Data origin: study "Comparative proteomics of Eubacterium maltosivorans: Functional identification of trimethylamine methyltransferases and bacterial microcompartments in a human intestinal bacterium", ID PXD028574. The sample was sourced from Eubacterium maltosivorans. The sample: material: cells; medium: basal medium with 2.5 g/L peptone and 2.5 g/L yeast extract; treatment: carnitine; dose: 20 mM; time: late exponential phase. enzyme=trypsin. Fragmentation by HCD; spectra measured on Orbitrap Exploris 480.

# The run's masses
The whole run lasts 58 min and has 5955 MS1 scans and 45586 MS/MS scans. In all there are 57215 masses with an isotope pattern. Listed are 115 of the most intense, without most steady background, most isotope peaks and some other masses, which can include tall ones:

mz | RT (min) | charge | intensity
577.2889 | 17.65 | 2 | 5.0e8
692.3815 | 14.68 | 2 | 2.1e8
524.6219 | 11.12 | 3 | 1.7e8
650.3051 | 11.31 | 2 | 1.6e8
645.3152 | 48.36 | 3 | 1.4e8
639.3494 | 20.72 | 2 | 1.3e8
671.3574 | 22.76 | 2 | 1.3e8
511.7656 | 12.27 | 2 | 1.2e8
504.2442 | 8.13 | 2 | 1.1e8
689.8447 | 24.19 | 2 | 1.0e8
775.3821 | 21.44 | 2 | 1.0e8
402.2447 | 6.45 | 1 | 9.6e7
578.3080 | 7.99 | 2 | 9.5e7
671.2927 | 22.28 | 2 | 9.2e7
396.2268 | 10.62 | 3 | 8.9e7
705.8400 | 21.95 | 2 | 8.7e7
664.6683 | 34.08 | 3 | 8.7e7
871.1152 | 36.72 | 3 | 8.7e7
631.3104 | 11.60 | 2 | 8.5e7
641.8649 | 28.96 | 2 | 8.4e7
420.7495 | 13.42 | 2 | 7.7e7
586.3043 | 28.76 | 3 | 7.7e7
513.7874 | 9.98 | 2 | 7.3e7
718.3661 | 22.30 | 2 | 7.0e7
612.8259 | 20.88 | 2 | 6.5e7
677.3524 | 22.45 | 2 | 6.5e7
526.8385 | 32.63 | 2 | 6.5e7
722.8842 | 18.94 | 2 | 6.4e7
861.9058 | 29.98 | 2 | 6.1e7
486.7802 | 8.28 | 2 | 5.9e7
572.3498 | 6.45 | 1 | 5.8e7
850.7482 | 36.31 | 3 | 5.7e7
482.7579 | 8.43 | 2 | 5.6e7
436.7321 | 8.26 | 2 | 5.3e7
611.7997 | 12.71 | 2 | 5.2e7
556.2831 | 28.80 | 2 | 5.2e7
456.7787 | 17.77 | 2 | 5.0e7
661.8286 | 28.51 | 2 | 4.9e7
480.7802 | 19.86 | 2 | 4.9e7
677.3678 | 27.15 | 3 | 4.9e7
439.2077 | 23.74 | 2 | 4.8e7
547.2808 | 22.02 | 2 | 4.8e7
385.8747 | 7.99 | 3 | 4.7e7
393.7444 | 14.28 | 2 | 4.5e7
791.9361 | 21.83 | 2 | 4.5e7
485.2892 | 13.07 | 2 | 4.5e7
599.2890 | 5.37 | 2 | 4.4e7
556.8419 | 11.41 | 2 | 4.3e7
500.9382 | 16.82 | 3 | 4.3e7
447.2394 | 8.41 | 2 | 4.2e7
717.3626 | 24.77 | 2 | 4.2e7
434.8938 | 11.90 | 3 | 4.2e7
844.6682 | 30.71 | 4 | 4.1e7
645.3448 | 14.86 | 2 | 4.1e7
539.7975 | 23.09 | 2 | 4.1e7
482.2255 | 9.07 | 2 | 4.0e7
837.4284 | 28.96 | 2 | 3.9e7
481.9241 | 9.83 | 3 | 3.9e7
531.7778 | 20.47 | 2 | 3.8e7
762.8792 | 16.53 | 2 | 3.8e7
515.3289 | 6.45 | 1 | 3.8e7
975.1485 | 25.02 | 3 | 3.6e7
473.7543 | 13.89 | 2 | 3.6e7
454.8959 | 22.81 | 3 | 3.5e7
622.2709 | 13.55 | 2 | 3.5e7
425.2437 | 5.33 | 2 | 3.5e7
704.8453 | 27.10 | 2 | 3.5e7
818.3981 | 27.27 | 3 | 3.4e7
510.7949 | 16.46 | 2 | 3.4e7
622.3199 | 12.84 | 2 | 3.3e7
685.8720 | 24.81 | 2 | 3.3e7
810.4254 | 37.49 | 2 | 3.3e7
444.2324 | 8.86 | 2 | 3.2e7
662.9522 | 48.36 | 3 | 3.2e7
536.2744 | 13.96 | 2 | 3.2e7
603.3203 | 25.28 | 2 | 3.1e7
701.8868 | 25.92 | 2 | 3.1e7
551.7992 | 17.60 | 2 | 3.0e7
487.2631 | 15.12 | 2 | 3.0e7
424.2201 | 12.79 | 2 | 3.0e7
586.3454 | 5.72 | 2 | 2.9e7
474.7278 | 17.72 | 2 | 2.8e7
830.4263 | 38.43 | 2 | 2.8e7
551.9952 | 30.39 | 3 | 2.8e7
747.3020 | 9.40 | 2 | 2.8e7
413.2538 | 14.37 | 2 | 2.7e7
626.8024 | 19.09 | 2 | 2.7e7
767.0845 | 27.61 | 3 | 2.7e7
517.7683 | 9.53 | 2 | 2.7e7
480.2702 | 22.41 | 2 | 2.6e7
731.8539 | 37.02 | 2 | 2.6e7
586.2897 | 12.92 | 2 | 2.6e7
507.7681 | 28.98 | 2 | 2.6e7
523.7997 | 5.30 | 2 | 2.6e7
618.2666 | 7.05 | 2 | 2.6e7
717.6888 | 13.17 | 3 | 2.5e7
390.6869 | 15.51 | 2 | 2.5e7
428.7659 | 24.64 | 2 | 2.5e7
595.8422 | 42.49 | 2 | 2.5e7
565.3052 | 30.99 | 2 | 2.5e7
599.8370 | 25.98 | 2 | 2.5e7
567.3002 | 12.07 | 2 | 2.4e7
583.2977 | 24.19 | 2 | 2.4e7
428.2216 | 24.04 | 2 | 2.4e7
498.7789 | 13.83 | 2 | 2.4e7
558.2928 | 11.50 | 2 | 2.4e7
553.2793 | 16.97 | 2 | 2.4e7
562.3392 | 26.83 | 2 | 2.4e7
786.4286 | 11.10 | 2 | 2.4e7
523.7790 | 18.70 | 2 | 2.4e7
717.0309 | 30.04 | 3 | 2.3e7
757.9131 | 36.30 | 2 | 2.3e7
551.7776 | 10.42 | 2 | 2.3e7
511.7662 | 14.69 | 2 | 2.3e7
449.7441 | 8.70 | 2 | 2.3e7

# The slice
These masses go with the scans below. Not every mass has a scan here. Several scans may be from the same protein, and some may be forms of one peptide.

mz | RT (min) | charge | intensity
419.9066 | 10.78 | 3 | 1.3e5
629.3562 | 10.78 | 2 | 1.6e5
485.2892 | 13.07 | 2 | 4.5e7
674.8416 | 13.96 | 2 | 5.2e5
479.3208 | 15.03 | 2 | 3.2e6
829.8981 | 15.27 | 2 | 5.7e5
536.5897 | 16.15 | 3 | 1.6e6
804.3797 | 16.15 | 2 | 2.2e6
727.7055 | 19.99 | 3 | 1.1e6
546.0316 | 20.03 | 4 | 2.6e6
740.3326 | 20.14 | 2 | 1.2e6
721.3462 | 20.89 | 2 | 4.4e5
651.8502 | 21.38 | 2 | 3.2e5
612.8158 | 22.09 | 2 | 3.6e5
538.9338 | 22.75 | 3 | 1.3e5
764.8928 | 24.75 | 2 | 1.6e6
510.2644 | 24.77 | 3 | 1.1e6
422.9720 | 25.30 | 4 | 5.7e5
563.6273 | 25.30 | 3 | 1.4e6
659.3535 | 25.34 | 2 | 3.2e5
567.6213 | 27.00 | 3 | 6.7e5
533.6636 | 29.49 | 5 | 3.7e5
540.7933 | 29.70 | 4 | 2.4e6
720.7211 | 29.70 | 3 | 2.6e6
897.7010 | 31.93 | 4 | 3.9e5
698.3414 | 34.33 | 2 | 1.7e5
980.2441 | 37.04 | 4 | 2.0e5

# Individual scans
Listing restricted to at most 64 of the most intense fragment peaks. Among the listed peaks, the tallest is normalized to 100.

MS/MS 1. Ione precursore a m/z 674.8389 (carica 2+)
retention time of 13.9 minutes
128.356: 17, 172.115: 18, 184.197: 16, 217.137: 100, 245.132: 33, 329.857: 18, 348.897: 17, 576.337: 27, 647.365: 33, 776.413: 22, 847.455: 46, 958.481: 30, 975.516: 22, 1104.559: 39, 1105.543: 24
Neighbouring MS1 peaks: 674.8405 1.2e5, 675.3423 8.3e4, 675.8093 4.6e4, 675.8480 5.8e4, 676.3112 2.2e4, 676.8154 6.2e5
Peptide: MIEQAEASGALTK
Estimated confidence: fairly confident
Alternative assignments: none in contention
Source protein: cysteine synthase (cysM, A0A4V1GML3)
Labelled peaks: 217.137 = a2; 847.455 = y9; 1104.559 = y11; 647.365 = y7; 245.132 = b2; 958.481 = y10-NH3; 576.337 = y6; 975.516 = y10; 776.413 = y8

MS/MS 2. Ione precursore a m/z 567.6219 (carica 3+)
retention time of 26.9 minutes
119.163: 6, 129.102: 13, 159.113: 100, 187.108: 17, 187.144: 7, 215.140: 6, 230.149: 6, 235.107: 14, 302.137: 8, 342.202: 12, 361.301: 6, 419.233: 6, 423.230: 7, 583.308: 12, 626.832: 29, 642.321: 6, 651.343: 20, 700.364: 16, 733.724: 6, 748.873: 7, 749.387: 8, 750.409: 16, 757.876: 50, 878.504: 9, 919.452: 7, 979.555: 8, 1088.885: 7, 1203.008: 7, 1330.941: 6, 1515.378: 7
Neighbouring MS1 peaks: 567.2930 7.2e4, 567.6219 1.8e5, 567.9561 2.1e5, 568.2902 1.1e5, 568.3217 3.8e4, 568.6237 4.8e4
Peptide: SVDFSGETKVVETFR
Estimated confidence: confident
Alternative assignments: none in contention
Source protein: FAD-binding protein (CPZ25_013410, A0A4P9CC13)
Labelled peaks: 159.113 = a2; 757.876 = y13^2; 626.832 = y11^2; 651.343 = y5; 187.108 = b2; 700.364 = y12^2; 750.409 = y6; 235.107 = internal FS; 583.308 = y10^2; 878.504 = y7; 979.555 = y8; 302.137 = b3; 423.230 = y3; 748.873 = y13-H2O^2; 230.149 = internal TK

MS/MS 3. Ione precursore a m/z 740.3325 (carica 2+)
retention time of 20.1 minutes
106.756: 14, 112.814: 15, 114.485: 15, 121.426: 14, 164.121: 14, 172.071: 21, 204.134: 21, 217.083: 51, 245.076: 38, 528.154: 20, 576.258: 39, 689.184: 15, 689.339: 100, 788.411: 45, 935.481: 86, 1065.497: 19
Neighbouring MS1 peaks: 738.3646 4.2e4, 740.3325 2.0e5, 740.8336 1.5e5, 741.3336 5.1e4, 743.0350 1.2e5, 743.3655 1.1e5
Peptide: DENGEFVLNEEGK
Estimated confidence: confident
Alternative assignments: none in contention
Source protein: Bifunctional protein FolD (folD, A0A4P9CB19)
Labelled peaks: 689.339 = y6; 935.481 = y8; 217.083 = a2; 788.411 = y7; 576.258 = y5; 245.076 = b2; 204.134 = y2; 172.071 = internal NG; 528.154 = b5-NH3

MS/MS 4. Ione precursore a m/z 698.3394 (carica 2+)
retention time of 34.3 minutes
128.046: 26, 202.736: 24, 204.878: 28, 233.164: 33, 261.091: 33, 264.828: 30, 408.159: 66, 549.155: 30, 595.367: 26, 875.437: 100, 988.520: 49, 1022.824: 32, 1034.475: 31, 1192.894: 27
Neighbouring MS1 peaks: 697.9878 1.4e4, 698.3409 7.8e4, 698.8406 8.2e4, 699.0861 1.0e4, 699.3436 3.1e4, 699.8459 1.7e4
Peptide: MEFIWNTVAER
Estimated confidence: fairly confident
Alternative assignments: none in contention
Source protein: FAD-binding protein (CPZ25_013410, A0A4P9CC13)
Labelled peaks: 875.437 = y7; 408.159 = b3; 988.520 = y8; 261.091 = b2

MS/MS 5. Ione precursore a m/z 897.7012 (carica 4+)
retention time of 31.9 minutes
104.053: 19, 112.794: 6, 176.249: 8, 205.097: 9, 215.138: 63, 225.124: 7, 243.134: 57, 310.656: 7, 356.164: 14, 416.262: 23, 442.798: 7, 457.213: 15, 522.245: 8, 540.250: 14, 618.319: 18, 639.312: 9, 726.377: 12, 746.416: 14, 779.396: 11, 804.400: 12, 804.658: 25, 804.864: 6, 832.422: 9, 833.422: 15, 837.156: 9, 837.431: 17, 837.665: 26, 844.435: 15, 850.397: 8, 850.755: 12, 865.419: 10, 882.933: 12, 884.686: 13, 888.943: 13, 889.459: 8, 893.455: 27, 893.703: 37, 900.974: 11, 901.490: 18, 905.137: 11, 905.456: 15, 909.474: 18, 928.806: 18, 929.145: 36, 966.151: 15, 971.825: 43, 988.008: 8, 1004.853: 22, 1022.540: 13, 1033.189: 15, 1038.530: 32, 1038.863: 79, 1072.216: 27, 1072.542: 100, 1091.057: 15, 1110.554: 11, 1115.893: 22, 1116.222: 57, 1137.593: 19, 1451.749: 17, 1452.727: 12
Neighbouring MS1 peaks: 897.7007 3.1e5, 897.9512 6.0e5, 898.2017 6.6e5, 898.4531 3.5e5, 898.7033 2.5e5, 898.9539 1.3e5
Peptide: ELMTTVEAFQEKHAGDLHVTNVDIYKSDGIAR
Estimated confidence: confident
Alternative assignments: none in contention
Source protein: FAD-binding protein (CPZ25_013410, A0A4P9CC13)
Labelled peaks: 1072.542 = y29^3+i; 1038.863 = y28^3+i; 215.138 = a2; 1116.222 = y30^3+i; 243.134 = b2; 971.825 = y26^3; 893.703 = precursor-NH3^4+i; 929.145 = y25^3+i; 1038.530 = y28^3; 1072.216 = y29^3; 893.455 = precursor-NH3^4; 416.262 = y4; 1004.853 = y27^3; 1115.893 = y30^3; 104.053 = M immonium; 1137.593 = y10; 928.806 = y25^3; 618.319 = y6; 909.474 = y8; 1451.749 = y13; 844.435 = y15^2; 1091.057 = y20^2; 457.213 = b4-H2O; 746.416 = y7; 356.164 = b3-H2O; 1022.540 = y19^2; 726.377 = y13^2; 1110.554 = b20-H2O^2; 905.137 = y24^3; 900.974 = y16^2; 225.124 = b2-H2O

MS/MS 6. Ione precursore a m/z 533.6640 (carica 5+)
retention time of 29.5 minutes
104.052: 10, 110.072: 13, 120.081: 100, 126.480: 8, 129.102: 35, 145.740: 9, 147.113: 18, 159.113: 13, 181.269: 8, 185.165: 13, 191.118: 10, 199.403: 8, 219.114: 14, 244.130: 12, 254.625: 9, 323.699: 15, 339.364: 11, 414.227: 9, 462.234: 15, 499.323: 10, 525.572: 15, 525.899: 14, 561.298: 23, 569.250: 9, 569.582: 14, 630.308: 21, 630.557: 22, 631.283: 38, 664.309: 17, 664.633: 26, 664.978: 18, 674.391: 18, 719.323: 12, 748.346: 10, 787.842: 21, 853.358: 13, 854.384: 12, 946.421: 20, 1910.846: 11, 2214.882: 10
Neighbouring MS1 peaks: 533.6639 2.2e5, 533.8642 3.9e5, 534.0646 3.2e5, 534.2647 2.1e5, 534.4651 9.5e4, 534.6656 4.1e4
Peptide: FADKVIVSVMHEEGKMDC[+71.0371]NEIAK
Estimated confidence: doubtful
Alternative assignments: none in contention
Source protein: FAD-binding protein (CPZ25_013410, A0A4P9CC13), if the peptide is right
Labelled peaks: 120.081 = F immonium; 631.283 = y16^3; 129.102 = y1-H2O; 561.298 = b5; 787.842 = y13^2; 946.421 = y16^2; 674.391 = b6; 147.113 = y1; 664.309 = y17^3; 525.572 = y13^3; 462.234 = b4; 569.582 = y14^3+i; 219.114 = b2; 110.072 = H immonium; 853.358 = y14^2; 244.130 = internal DK; 719.323 = y12^2; 104.052 = M immonium; 191.118 = a2; 569.250 = y14^3

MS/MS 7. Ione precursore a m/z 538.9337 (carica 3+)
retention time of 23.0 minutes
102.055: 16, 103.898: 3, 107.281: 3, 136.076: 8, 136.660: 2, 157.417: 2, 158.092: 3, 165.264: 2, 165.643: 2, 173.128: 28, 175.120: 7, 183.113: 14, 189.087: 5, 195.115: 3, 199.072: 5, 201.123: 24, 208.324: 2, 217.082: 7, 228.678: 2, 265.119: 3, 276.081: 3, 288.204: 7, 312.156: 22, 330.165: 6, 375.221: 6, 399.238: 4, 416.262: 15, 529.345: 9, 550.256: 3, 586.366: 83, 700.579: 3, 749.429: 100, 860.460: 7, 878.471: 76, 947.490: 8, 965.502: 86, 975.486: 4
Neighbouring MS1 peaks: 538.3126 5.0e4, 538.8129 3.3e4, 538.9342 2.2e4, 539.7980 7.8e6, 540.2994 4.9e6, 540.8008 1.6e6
Peptide: unassigned
A peptide near this m/z would explain some peaks: LSEYGLQLR [z=2] - 175.120 = y1; 201.123 = b2; 288.204 = y2; 330.165 = b3; 416.262 = y3; 529.345 = y4; 586.366 = y5; 749.429 = y6; 878.471 = y7; 965.502 = y8

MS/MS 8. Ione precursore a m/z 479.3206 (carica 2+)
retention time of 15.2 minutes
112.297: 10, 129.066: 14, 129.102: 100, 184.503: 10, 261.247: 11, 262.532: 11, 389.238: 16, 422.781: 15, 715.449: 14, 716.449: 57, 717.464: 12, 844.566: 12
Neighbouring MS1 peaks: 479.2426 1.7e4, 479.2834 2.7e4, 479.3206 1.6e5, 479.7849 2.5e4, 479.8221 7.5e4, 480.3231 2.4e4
Peptide: LKTLLIEK
Estimated confidence: leaning
Alternative assignments: none in contention
Source protein: FAD-binding protein (CPZ25_013410, A0A4P9CC13), if the peptide is right
Labelled peaks: 129.102 = y1-H2O; 716.449 = y6; 389.238 = y3; 422.781 = y7^2; 844.566 = y7

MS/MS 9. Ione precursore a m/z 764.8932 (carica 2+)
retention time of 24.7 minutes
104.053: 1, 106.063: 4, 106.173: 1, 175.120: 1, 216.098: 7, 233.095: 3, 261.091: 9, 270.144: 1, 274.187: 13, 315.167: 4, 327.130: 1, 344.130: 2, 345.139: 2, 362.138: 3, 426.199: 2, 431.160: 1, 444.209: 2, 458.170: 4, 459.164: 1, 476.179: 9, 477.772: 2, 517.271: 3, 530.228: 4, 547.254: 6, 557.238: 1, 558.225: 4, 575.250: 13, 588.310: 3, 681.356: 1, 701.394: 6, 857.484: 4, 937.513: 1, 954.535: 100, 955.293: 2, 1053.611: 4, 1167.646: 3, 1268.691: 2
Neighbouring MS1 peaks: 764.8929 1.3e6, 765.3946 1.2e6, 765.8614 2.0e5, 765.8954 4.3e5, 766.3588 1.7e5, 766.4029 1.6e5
Peptide: METNVPGVLAAGDVR
Estimated confidence: confident
Alternative assignments: none in contention
Source protein: FAD-binding protein (CPZ25_013410, A0A4P9CC13)
Labelled peaks: 954.535 = y10; 274.187 = y2; 575.250 = b5; 476.179 = b4; 261.091 = b2; 216.098 = internal TN; 547.254 = a5; 701.394 = y7; 458.170 = b4-H2O; 1053.611 = y11; 857.484 = y9; 558.225 = b5-NH3; 315.167 = internal TNV; 362.138 = b3; 588.310 = y6; 1167.646 = y12; 233.095 = a2; 517.271 = y5; 477.772 = y10^2; 1268.691 = y13; 444.209 = internal ETNV; 344.130 = b3-H2O; 345.139 = internal ETN; 175.120 = y1; 557.238 = b5-H2O; 104.053 = M immonium; 327.130 = internal ETN-H2O; 937.513 = y10-NH3

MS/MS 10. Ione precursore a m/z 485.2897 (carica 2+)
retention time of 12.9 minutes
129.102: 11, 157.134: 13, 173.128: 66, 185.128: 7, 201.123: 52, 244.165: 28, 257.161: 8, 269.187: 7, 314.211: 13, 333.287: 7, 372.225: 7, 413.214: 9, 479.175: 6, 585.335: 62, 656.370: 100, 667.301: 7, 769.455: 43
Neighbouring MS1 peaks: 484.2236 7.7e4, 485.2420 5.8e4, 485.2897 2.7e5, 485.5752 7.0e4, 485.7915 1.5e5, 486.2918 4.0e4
Peptide: SLIAGGVQPK
Estimated confidence: confident
Alternative assignments: none in contention
Source protein: Bifunctional protein FolD (folD, A0A4P9CB19)
Labelled peaks: 656.370 = y7; 173.128 = a2; 585.335 = y6; 201.123 = b2; 769.455 = y8; 244.165 = y2; 157.134 = internal IA-CO; 314.211 = b3; 129.102 = y1-H2O; 185.128 = internal IA; 372.225 = y3

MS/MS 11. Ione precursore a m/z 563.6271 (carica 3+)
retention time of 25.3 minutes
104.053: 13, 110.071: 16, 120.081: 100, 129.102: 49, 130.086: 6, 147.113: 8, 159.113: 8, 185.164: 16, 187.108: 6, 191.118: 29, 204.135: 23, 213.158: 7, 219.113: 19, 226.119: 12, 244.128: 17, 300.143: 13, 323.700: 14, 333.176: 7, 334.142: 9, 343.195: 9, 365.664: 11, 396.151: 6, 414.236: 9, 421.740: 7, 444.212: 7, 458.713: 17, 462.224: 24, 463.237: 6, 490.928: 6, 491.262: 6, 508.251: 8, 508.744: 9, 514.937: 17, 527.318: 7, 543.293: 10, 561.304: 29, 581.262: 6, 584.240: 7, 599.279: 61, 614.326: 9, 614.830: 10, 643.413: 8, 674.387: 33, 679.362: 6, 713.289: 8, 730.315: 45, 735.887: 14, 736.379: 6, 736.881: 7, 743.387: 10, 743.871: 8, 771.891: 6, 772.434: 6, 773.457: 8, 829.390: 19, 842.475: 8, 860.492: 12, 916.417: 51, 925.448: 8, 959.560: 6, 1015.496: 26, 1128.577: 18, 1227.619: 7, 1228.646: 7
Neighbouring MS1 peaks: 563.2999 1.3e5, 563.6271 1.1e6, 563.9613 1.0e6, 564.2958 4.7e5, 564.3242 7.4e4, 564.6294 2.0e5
Peptide: FADKVIVSVMHEEGK
Estimated confidence: confident
Alternative assignments: none in contention
Source protein: FAD-binding protein (CPZ25_013410, A0A4P9CC13)
Labelled peaks: 120.081 = F immonium; 599.279 = y5; 916.417 = y8; 129.102 = y1-H2O; 730.315 = y6; 674.387 = b6; 191.118 = a2; 561.304 = b5; 1015.496 = y9; 462.224 = y4; 204.135 = y2; 219.113 = b2; 829.390 = y7; 1128.577 = y10; 244.128 = internal DK; 458.713 = y8^2; 110.071 = H immonium; 185.164 = internal VI-CO; 735.887 = y13^2; 300.143 = y5^2; 104.053 = M immonium; 860.492 = b8; 365.664 = y6^2; 614.830 = b11^2+i; 743.387 = b13^2; 543.293 = b5-H2O; 414.236 = internal ADKV; 334.142 = b3; 614.326 = b11^2; 508.251 = y9^2; 713.289 = y6-NH3; 773.457 = b7; 147.113 = y1; 842.475 = b8-H2O; 421.740 = b8-H2O^2; 444.212 = y4-H2O; 333.176 = y3; 213.158 = internal VI; 491.262 = y13^3+i; 490.928 = y13^3; 959.560 = b9; 396.151 = internal HEE; 581.262 = y5-H2O; 187.108 = y2-NH3; 130.086 = y1-NH3; 771.891 = b14^2

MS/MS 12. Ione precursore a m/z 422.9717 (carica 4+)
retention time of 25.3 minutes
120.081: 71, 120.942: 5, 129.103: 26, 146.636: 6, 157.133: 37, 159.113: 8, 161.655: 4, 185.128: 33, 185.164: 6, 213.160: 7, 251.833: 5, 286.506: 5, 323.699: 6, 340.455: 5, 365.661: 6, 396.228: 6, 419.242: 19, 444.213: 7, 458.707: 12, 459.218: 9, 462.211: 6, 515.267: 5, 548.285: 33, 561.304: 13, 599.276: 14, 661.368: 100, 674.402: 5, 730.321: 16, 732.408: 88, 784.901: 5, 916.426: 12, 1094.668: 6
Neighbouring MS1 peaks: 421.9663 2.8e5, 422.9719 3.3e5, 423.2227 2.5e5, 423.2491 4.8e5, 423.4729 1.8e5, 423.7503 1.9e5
The same neutral mass as scan 11, in a different charge state and at about the same time. Recurring here: that scan's b5, y5, y6, y6^2, y8 and y8^2.
Peptide: FADKVIVSVMHEEGK
Estimated confidence: fairly confident
Alternative assignments: none in contention
Source protein: FAD-binding protein (CPZ25_013410, A0A4P9CC13)
Labelled peaks: 120.081 = F immonium; 129.103 = y1-H2O; 730.321 = y6; 599.276 = y5; 561.304 = b5; 916.426 = y8; 458.707 = y8^2; 444.213 = y4-H2O; 365.661 = y6^2; 462.211 = y4

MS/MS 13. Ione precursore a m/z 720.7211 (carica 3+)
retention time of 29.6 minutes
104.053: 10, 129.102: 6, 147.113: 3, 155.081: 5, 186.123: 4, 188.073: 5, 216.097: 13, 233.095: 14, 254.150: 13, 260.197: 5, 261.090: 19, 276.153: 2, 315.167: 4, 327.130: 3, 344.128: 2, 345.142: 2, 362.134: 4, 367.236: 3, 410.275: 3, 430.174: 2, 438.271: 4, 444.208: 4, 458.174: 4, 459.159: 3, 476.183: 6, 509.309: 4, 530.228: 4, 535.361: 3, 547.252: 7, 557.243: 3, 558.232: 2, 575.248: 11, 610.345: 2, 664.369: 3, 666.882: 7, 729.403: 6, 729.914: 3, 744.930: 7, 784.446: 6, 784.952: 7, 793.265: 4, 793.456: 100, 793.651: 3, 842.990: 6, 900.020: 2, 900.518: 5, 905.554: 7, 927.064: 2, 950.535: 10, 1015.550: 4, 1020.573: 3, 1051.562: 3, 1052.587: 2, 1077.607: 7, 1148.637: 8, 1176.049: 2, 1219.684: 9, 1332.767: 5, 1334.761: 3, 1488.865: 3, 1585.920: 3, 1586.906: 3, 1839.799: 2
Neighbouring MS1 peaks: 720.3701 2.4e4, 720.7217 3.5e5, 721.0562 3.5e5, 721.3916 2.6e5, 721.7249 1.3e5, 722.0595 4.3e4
Relative to scan 9, the neutral mass is about 631.37 Da heavier. Recurring here: scan 9's b2, b3, b4 and b5. Moved by the same mass: that scan's y2 to 905.554 (y7 here), y5 to 1148.637 (y10 here), y6 to 1219.684 (y11 here), y7 to 1332.767 (y12 here), y9 to 1488.865 (y14 here).
Peptide: METNVPGVLAAGDVRDKFLK
Estimated confidence: confident
Alternative assignments: none in contention
Source protein: FAD-binding protein (CPZ25_013410, A0A4P9CC13)
Labelled peaks: 793.456 = y15^2; 261.090 = b2; 233.095 = a2; 216.097 = internal TN; 254.150 = internal VPG; 575.248 = b5; 950.535 = y18^2; 104.053 = M immonium; 1219.684 = y11; 1148.637 = y10; 784.952 = y15-NH3^2; 666.882 = y12^2; 547.252 = a5; 1077.607 = y9; 905.554 = y7; 744.930 = y14^2; 476.183 = b4; 129.102 = y1-H2O; 784.446 = y15-H2O^2; 842.990 = y16^2; 1332.767 = y12; 155.081 = internal PG; 260.197 = y2; 444.208 = internal ETNV; 362.134 = b3; 438.271 = internal PGVLA; 458.174 = b4-H2O; 509.309 = internal PGVLAA; 315.167 = internal TNV; 1020.573 = y8; 327.130 = internal ETN-H2O; 535.361 = y4; 459.159 = b4-NH3; 147.113 = y1; 557.243 = b5-H2O; 1488.865 = y14; 1585.920 = y15; 367.236 = internal PGVL; 558.232 = b5-NH3; 900.020 = y17^2; 610.345 = y11^2; 344.128 = b3-H2O; 345.142 = internal ETN

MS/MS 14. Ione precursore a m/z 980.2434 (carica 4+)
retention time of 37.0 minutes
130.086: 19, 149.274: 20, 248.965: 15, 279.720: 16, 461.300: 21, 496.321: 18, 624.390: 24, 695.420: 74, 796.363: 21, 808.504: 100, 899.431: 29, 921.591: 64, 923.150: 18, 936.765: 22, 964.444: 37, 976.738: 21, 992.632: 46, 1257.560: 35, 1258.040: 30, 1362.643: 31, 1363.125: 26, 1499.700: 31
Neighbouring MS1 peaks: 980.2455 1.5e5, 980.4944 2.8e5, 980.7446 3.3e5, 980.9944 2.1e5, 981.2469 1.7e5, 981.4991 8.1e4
Peptide: no peptide assigned

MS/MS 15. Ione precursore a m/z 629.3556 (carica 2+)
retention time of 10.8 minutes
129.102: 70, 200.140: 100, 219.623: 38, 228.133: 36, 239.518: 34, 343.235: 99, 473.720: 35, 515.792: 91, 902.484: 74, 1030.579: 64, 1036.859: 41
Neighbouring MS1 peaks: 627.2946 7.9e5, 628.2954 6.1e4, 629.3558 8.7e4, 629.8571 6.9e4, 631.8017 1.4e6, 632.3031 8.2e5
Peptide: NIKTEESIPVK
Estimated confidence: fairly confident
Alternative assignments: none in contention
Source protein: FAD-binding protein (CPZ25_013410, A0A4P9CC13)
Labelled peaks: 200.140 = a2; 343.235 = y3; 515.792 = y9^2; 902.484 = y8; 129.102 = y1-H2O; 1030.579 = y9; 228.133 = b2

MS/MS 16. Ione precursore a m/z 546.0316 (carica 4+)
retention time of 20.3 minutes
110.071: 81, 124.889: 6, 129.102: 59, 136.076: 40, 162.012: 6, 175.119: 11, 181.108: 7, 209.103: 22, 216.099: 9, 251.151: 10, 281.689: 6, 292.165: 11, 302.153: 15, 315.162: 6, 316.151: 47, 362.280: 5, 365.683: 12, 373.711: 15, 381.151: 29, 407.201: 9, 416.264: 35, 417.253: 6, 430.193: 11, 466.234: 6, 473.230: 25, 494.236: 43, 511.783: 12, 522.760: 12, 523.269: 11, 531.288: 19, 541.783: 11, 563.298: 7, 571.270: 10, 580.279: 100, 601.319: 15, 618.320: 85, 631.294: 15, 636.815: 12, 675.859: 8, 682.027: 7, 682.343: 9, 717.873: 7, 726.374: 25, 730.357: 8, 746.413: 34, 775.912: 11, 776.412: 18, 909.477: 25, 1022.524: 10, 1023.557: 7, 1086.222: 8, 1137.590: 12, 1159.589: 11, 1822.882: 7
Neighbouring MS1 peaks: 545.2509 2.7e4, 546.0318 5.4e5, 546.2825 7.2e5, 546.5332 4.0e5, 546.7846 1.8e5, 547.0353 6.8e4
Relative to scan 5, this peptide measures about 1406.68 Da lighter. Recurring here: scan 5's y4, y6, y7, y8, y10, y13^2 and y19^2.
Peptide: HAGDLHVTNVDIYKSDGIAR
Estimated confidence: confident
Alternative assignments: none in contention
Source protein: FAD-binding protein (CPZ25_013410, A0A4P9CC13)
Labelled peaks: 580.279 = b11^2; 618.320 = y6; 110.071 = H immonium; 316.151 = b6^2; 494.236 = b5; 136.076 = Y immonium; 416.264 = y4; 746.413 = y7; 381.151 = b4; 909.477 = y8; 473.230 = b9^2; 726.374 = y13^2; 209.103 = b2; 531.288 = y5; 776.412 = y14^2+i; 631.294 = b6; 373.711 = y7^2; 511.783 = y9^2; 1137.590 = y10; 522.760 = b10^2; 365.683 = b7^2; 636.815 = b12^2; 430.193 = internal TNVD; 292.165 = internal YK; 775.912 = y14^2; 175.119 = y1; 571.270 = b11-H2O^2; 1022.524 = y19^2; 251.151 = internal LH; 407.201 = b8-H2O^2; 216.099 = internal TN; 675.859 = y12^2; 730.357 = b7; 682.027 = y19^3; 563.298 = y15^3; 181.108 = a2; 1822.882 = b17

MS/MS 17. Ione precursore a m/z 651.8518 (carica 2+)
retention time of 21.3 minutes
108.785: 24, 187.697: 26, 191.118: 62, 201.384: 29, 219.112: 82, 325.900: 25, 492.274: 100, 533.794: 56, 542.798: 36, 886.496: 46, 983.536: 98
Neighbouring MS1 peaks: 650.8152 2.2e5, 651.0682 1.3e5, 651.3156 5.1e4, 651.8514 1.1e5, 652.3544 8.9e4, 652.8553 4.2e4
Peptide: AFTPTIEEAPVK
Estimated confidence: fairly confident
Alternative assignments: none in contention
Source protein: TIGR03960 family B12-binding radical SAM protein (CPZ25_003240, A0A4P9C6Z8)
Labelled peaks: 492.274 = y9^2; 983.536 = y9; 219.112 = b2; 191.118 = a2; 533.794 = y10-H2O^2; 886.496 = y8; 542.798 = y10^2

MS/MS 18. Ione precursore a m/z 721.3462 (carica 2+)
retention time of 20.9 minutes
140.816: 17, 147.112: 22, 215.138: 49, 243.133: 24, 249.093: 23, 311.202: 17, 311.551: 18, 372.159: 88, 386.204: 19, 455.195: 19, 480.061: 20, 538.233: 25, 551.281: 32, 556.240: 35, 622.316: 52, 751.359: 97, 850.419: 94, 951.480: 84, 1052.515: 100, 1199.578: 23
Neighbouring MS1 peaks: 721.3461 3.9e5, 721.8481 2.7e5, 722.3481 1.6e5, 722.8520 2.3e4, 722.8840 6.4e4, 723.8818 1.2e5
Peptide: ELM[+15.9949]TTVEAFQEK
Estimated confidence: confident
Alternative assignments: none in contention
Source protein: FAD-binding protein (CPZ25_013410, A0A4P9CC13)
Labelled peaks: 1052.515 = y9; 751.359 = y6; 850.419 = y7; 372.159 = b3-H2O; 951.480 = y8; 622.316 = y5; 215.138 = a2; 551.281 = y4; 243.133 = b2; 147.112 = y1; 386.204 = y3-H2O

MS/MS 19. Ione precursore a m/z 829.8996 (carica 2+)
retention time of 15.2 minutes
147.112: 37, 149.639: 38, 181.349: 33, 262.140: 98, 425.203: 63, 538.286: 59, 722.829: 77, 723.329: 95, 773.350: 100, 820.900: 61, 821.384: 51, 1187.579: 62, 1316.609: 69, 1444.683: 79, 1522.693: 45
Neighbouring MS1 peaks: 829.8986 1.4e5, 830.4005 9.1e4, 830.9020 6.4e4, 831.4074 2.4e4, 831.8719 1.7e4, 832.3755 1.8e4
Peptide: LTGAENEDKYLYDK
Estimated confidence: confident
Alternative assignments: none in contention
Source protein: FAD-binding protein (CPZ25_013410, A0A4P9CC13)
Labelled peaks: 773.350 = y13^2; 262.140 = y2; 723.329 = y12^2+i; 1444.683 = y12; 722.829 = y12^2; 1316.609 = y10; 425.203 = y3; 1187.579 = y9; 820.900 = precursor-H2O^2; 538.286 = y4; 821.384 = precursor-NH3^2; 147.112 = y1

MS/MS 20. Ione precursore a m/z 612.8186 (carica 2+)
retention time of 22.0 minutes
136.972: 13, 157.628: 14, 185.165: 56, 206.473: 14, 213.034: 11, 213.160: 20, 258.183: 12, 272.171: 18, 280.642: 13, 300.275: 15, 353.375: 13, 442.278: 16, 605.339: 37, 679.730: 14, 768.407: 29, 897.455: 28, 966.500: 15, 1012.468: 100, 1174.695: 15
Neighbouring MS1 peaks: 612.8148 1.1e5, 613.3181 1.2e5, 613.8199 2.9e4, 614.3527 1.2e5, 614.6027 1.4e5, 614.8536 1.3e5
Peptide: VLDEYYAVPR
Estimated confidence: confident
Alternative assignments: none in contention
Source protein: TIGR03960 family B12-binding radical SAM protein (CPZ25_003240, A0A4P9C6Z8)
Labelled peaks: 1012.468 = y8; 185.165 = a2; 605.339 = y5; 768.407 = y6; 897.455 = y7; 213.160 = b2; 272.171 = y2; 442.278 = y4

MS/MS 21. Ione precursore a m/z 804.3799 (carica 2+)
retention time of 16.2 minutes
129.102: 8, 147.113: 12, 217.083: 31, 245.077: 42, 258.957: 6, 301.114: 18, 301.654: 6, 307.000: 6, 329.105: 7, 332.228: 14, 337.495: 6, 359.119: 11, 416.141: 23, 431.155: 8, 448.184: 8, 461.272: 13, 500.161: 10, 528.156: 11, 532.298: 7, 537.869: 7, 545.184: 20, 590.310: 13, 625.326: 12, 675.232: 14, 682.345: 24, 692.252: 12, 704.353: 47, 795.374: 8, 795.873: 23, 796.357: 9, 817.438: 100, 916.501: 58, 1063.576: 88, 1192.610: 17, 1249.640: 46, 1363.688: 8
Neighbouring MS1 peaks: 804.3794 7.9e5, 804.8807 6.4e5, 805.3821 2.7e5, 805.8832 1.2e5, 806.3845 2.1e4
Against scan 3, this peptide measures about 128.09 Da heavier. Shared peaks include scan 3's b2. Moved by the same mass: that scan's y2 to 332.228 (y3 here), y5 to 704.353 (y6 here), y6 to 817.438 (y7 here), y7 to 916.501 (y8 here), y8 to 1063.576 (y9 here).
Peptide: DENGEFVLNEEGKK
Estimated confidence: confident
Alternative assignments: none in contention
Source protein: Bifunctional protein FolD (folD, A0A4P9CB19)
Labelled peaks: 817.438 = y7; 1063.576 = y9; 916.501 = y8; 704.353 = y6; 1249.640 = y11; 245.077 = b2; 217.083 = a2; 682.345 = y12^2; 416.141 = b4; 795.873 = precursor-NH3^2; 545.184 = b5; 301.114 = internal ENG; 1192.610 = y10; 332.228 = y3; 675.232 = b6-NH3; 461.272 = y4; 590.310 = y5; 625.326 = y11^2; 147.113 = y1; 692.252 = b6; 359.119 = b3; 528.156 = b5-NH3; 795.374 = precursor-H2O^2; 1363.688 = y12; 129.102 = y1-H2O; 448.184 = internal NGEF; 532.298 = y9^2

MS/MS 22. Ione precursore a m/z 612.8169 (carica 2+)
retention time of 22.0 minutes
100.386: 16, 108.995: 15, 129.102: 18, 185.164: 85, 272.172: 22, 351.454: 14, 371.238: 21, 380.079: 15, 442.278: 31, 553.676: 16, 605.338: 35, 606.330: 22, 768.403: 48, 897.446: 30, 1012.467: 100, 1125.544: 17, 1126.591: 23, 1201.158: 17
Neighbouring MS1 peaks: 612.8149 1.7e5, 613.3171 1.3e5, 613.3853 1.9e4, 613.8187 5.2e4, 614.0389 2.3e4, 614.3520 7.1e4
The same precursor as scan 20 and at about the same time. Recurring here: that scan's y2, y4, y5, y6, y7 and y8.
Peptide: VLDEYYAVPR
Estimated confidence: confident
Alternative assignments: none in contention
Source protein: TIGR03960 family B12-binding radical SAM protein (CPZ25_003240, A0A4P9C6Z8)
Labelled peaks: 1012.467 = y8; 185.164 = a2; 768.403 = y6; 605.338 = y5; 442.278 = y4; 897.446 = y7; 272.172 = y2; 371.238 = y3; 1125.544 = y9

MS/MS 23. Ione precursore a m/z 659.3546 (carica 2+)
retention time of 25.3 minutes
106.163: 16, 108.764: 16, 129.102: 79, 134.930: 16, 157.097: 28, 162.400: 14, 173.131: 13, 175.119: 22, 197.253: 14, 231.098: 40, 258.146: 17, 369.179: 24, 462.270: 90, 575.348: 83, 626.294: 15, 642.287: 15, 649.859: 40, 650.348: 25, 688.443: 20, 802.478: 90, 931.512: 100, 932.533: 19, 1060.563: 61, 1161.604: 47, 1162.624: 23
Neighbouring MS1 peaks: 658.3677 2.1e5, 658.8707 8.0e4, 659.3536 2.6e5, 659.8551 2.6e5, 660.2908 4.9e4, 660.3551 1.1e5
Peptide: GVTEENLLSTVR
Estimated confidence: confident
Alternative assignments: none in contention
Source protein: TIGR03960 family B12-binding radical SAM protein (CPZ25_003240, A0A4P9C6Z8)
Labelled peaks: 931.512 = y8; 462.270 = y4; 802.478 = y7; 575.348 = y5; 129.102 = a2; 1060.563 = y9; 1161.604 = y10; 231.098 = internal TE; 157.097 = b2; 650.348 = precursor-H2O^2; 369.179 = b4-H2O; 175.119 = y1; 688.443 = y6; 258.146 = b3

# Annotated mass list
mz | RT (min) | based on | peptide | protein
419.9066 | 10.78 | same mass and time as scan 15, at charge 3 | NIKTEESIPVK | FAD-binding protein (A0A4P9CC13)
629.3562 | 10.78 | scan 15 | NIKTEESIPVK | FAD-binding protein (A0A4P9CC13)
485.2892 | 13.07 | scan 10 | SLIAGGVQPK | folD
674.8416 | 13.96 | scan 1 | MIEQAEASGALTK | cysM
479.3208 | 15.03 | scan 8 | LKTLLIEK (uncertain) | FAD-binding protein (A0A4P9CC13), if the peptide is right
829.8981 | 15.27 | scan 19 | LTGAENEDKYLYDK | FAD-binding protein (A0A4P9CC13)
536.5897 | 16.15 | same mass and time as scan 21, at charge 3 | DENGEFVLNEEGKK | folD
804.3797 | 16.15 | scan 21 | DENGEFVLNEEGKK | folD
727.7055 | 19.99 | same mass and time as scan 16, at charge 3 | HAGDLHVTNVDIYKSDGIAR | FAD-binding protein (A0A4P9CC13)
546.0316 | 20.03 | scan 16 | HAGDLHVTNVDIYKSDGIAR | FAD-binding protein (A0A4P9CC13)
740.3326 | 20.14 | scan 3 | DENGEFVLNEEGK | folD
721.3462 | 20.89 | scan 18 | ELM[+15.9949]TTVEAFQEK | FAD-binding protein (A0A4P9CC13)
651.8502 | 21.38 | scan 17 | AFTPTIEEAPVK | TIGR03960 family B12-binding radical SAM protein (A0A4P9C6Z8)
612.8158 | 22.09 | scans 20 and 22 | VLDEYYAVPR | TIGR03960 family B12-binding radical SAM protein (A0A4P9C6Z8)
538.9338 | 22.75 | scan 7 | unlabelled | -
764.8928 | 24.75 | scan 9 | METNVPGVLAAGDVR | FAD-binding protein (A0A4P9CC13)
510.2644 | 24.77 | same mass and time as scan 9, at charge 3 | METNVPGVLAAGDVR | FAD-binding protein (A0A4P9CC13)
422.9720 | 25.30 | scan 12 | FADKVIVSVMHEEGK | FAD-binding protein (A0A4P9CC13)
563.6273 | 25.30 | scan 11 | FADKVIVSVMHEEGK | FAD-binding protein (A0A4P9CC13)
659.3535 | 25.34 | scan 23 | GVTEENLLSTVR | TIGR03960 family B12-binding radical SAM protein (A0A4P9C6Z8)
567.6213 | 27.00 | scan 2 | SVDFSGETKVVETFR | FAD-binding protein (A0A4P9CC13)
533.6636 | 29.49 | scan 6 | FADKVIVSVMHEEGKMDC[+71.0371]NEIAK (only a guess) | FAD-binding protein (A0A4P9CC13), if the peptide is right
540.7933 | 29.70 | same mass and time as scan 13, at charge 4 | METNVPGVLAAGDVRDKFLK | FAD-binding protein (A0A4P9CC13)
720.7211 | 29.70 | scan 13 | METNVPGVLAAGDVRDKFLK | FAD-binding protein (A0A4P9CC13)
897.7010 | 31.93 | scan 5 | ELMTTVEAFQEKHAGDLHVTNVDIYKSDGIAR | FAD-binding protein (A0A4P9CC13)
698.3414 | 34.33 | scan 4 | MEFIWNTVAER | FAD-binding protein (A0A4P9CC13)
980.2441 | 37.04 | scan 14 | unlabelled | -

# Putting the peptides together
- Scans 2, 4, 5, 9, 11, 12, 13, 15, 16, 18 and 19: 10 peptides of FAD-binding protein (CPZ25_013410, A0A4P9CC13). These scans cover residues 88-102, 120-133, 170-184, 201-211, 225-235, 270-289 and 340-371 of its 407 residues. Scans 6 and 8 may belong here too.
- Scans 3, 10 and 21: 3 peptides of Bifunctional protein FolD (folD, A0A4P9CB19). These scans cover residues 25-34 and 237-250 of its 300 residues.
- Scans 17, 20, 22 and 23: 3 peptides of TIGR03960 family B12-binding radical SAM protein (CPZ25_003240, A0A4P9C6Z8). These scans cover residues 222-233, 386-397 and 433-442 of its 621 residues.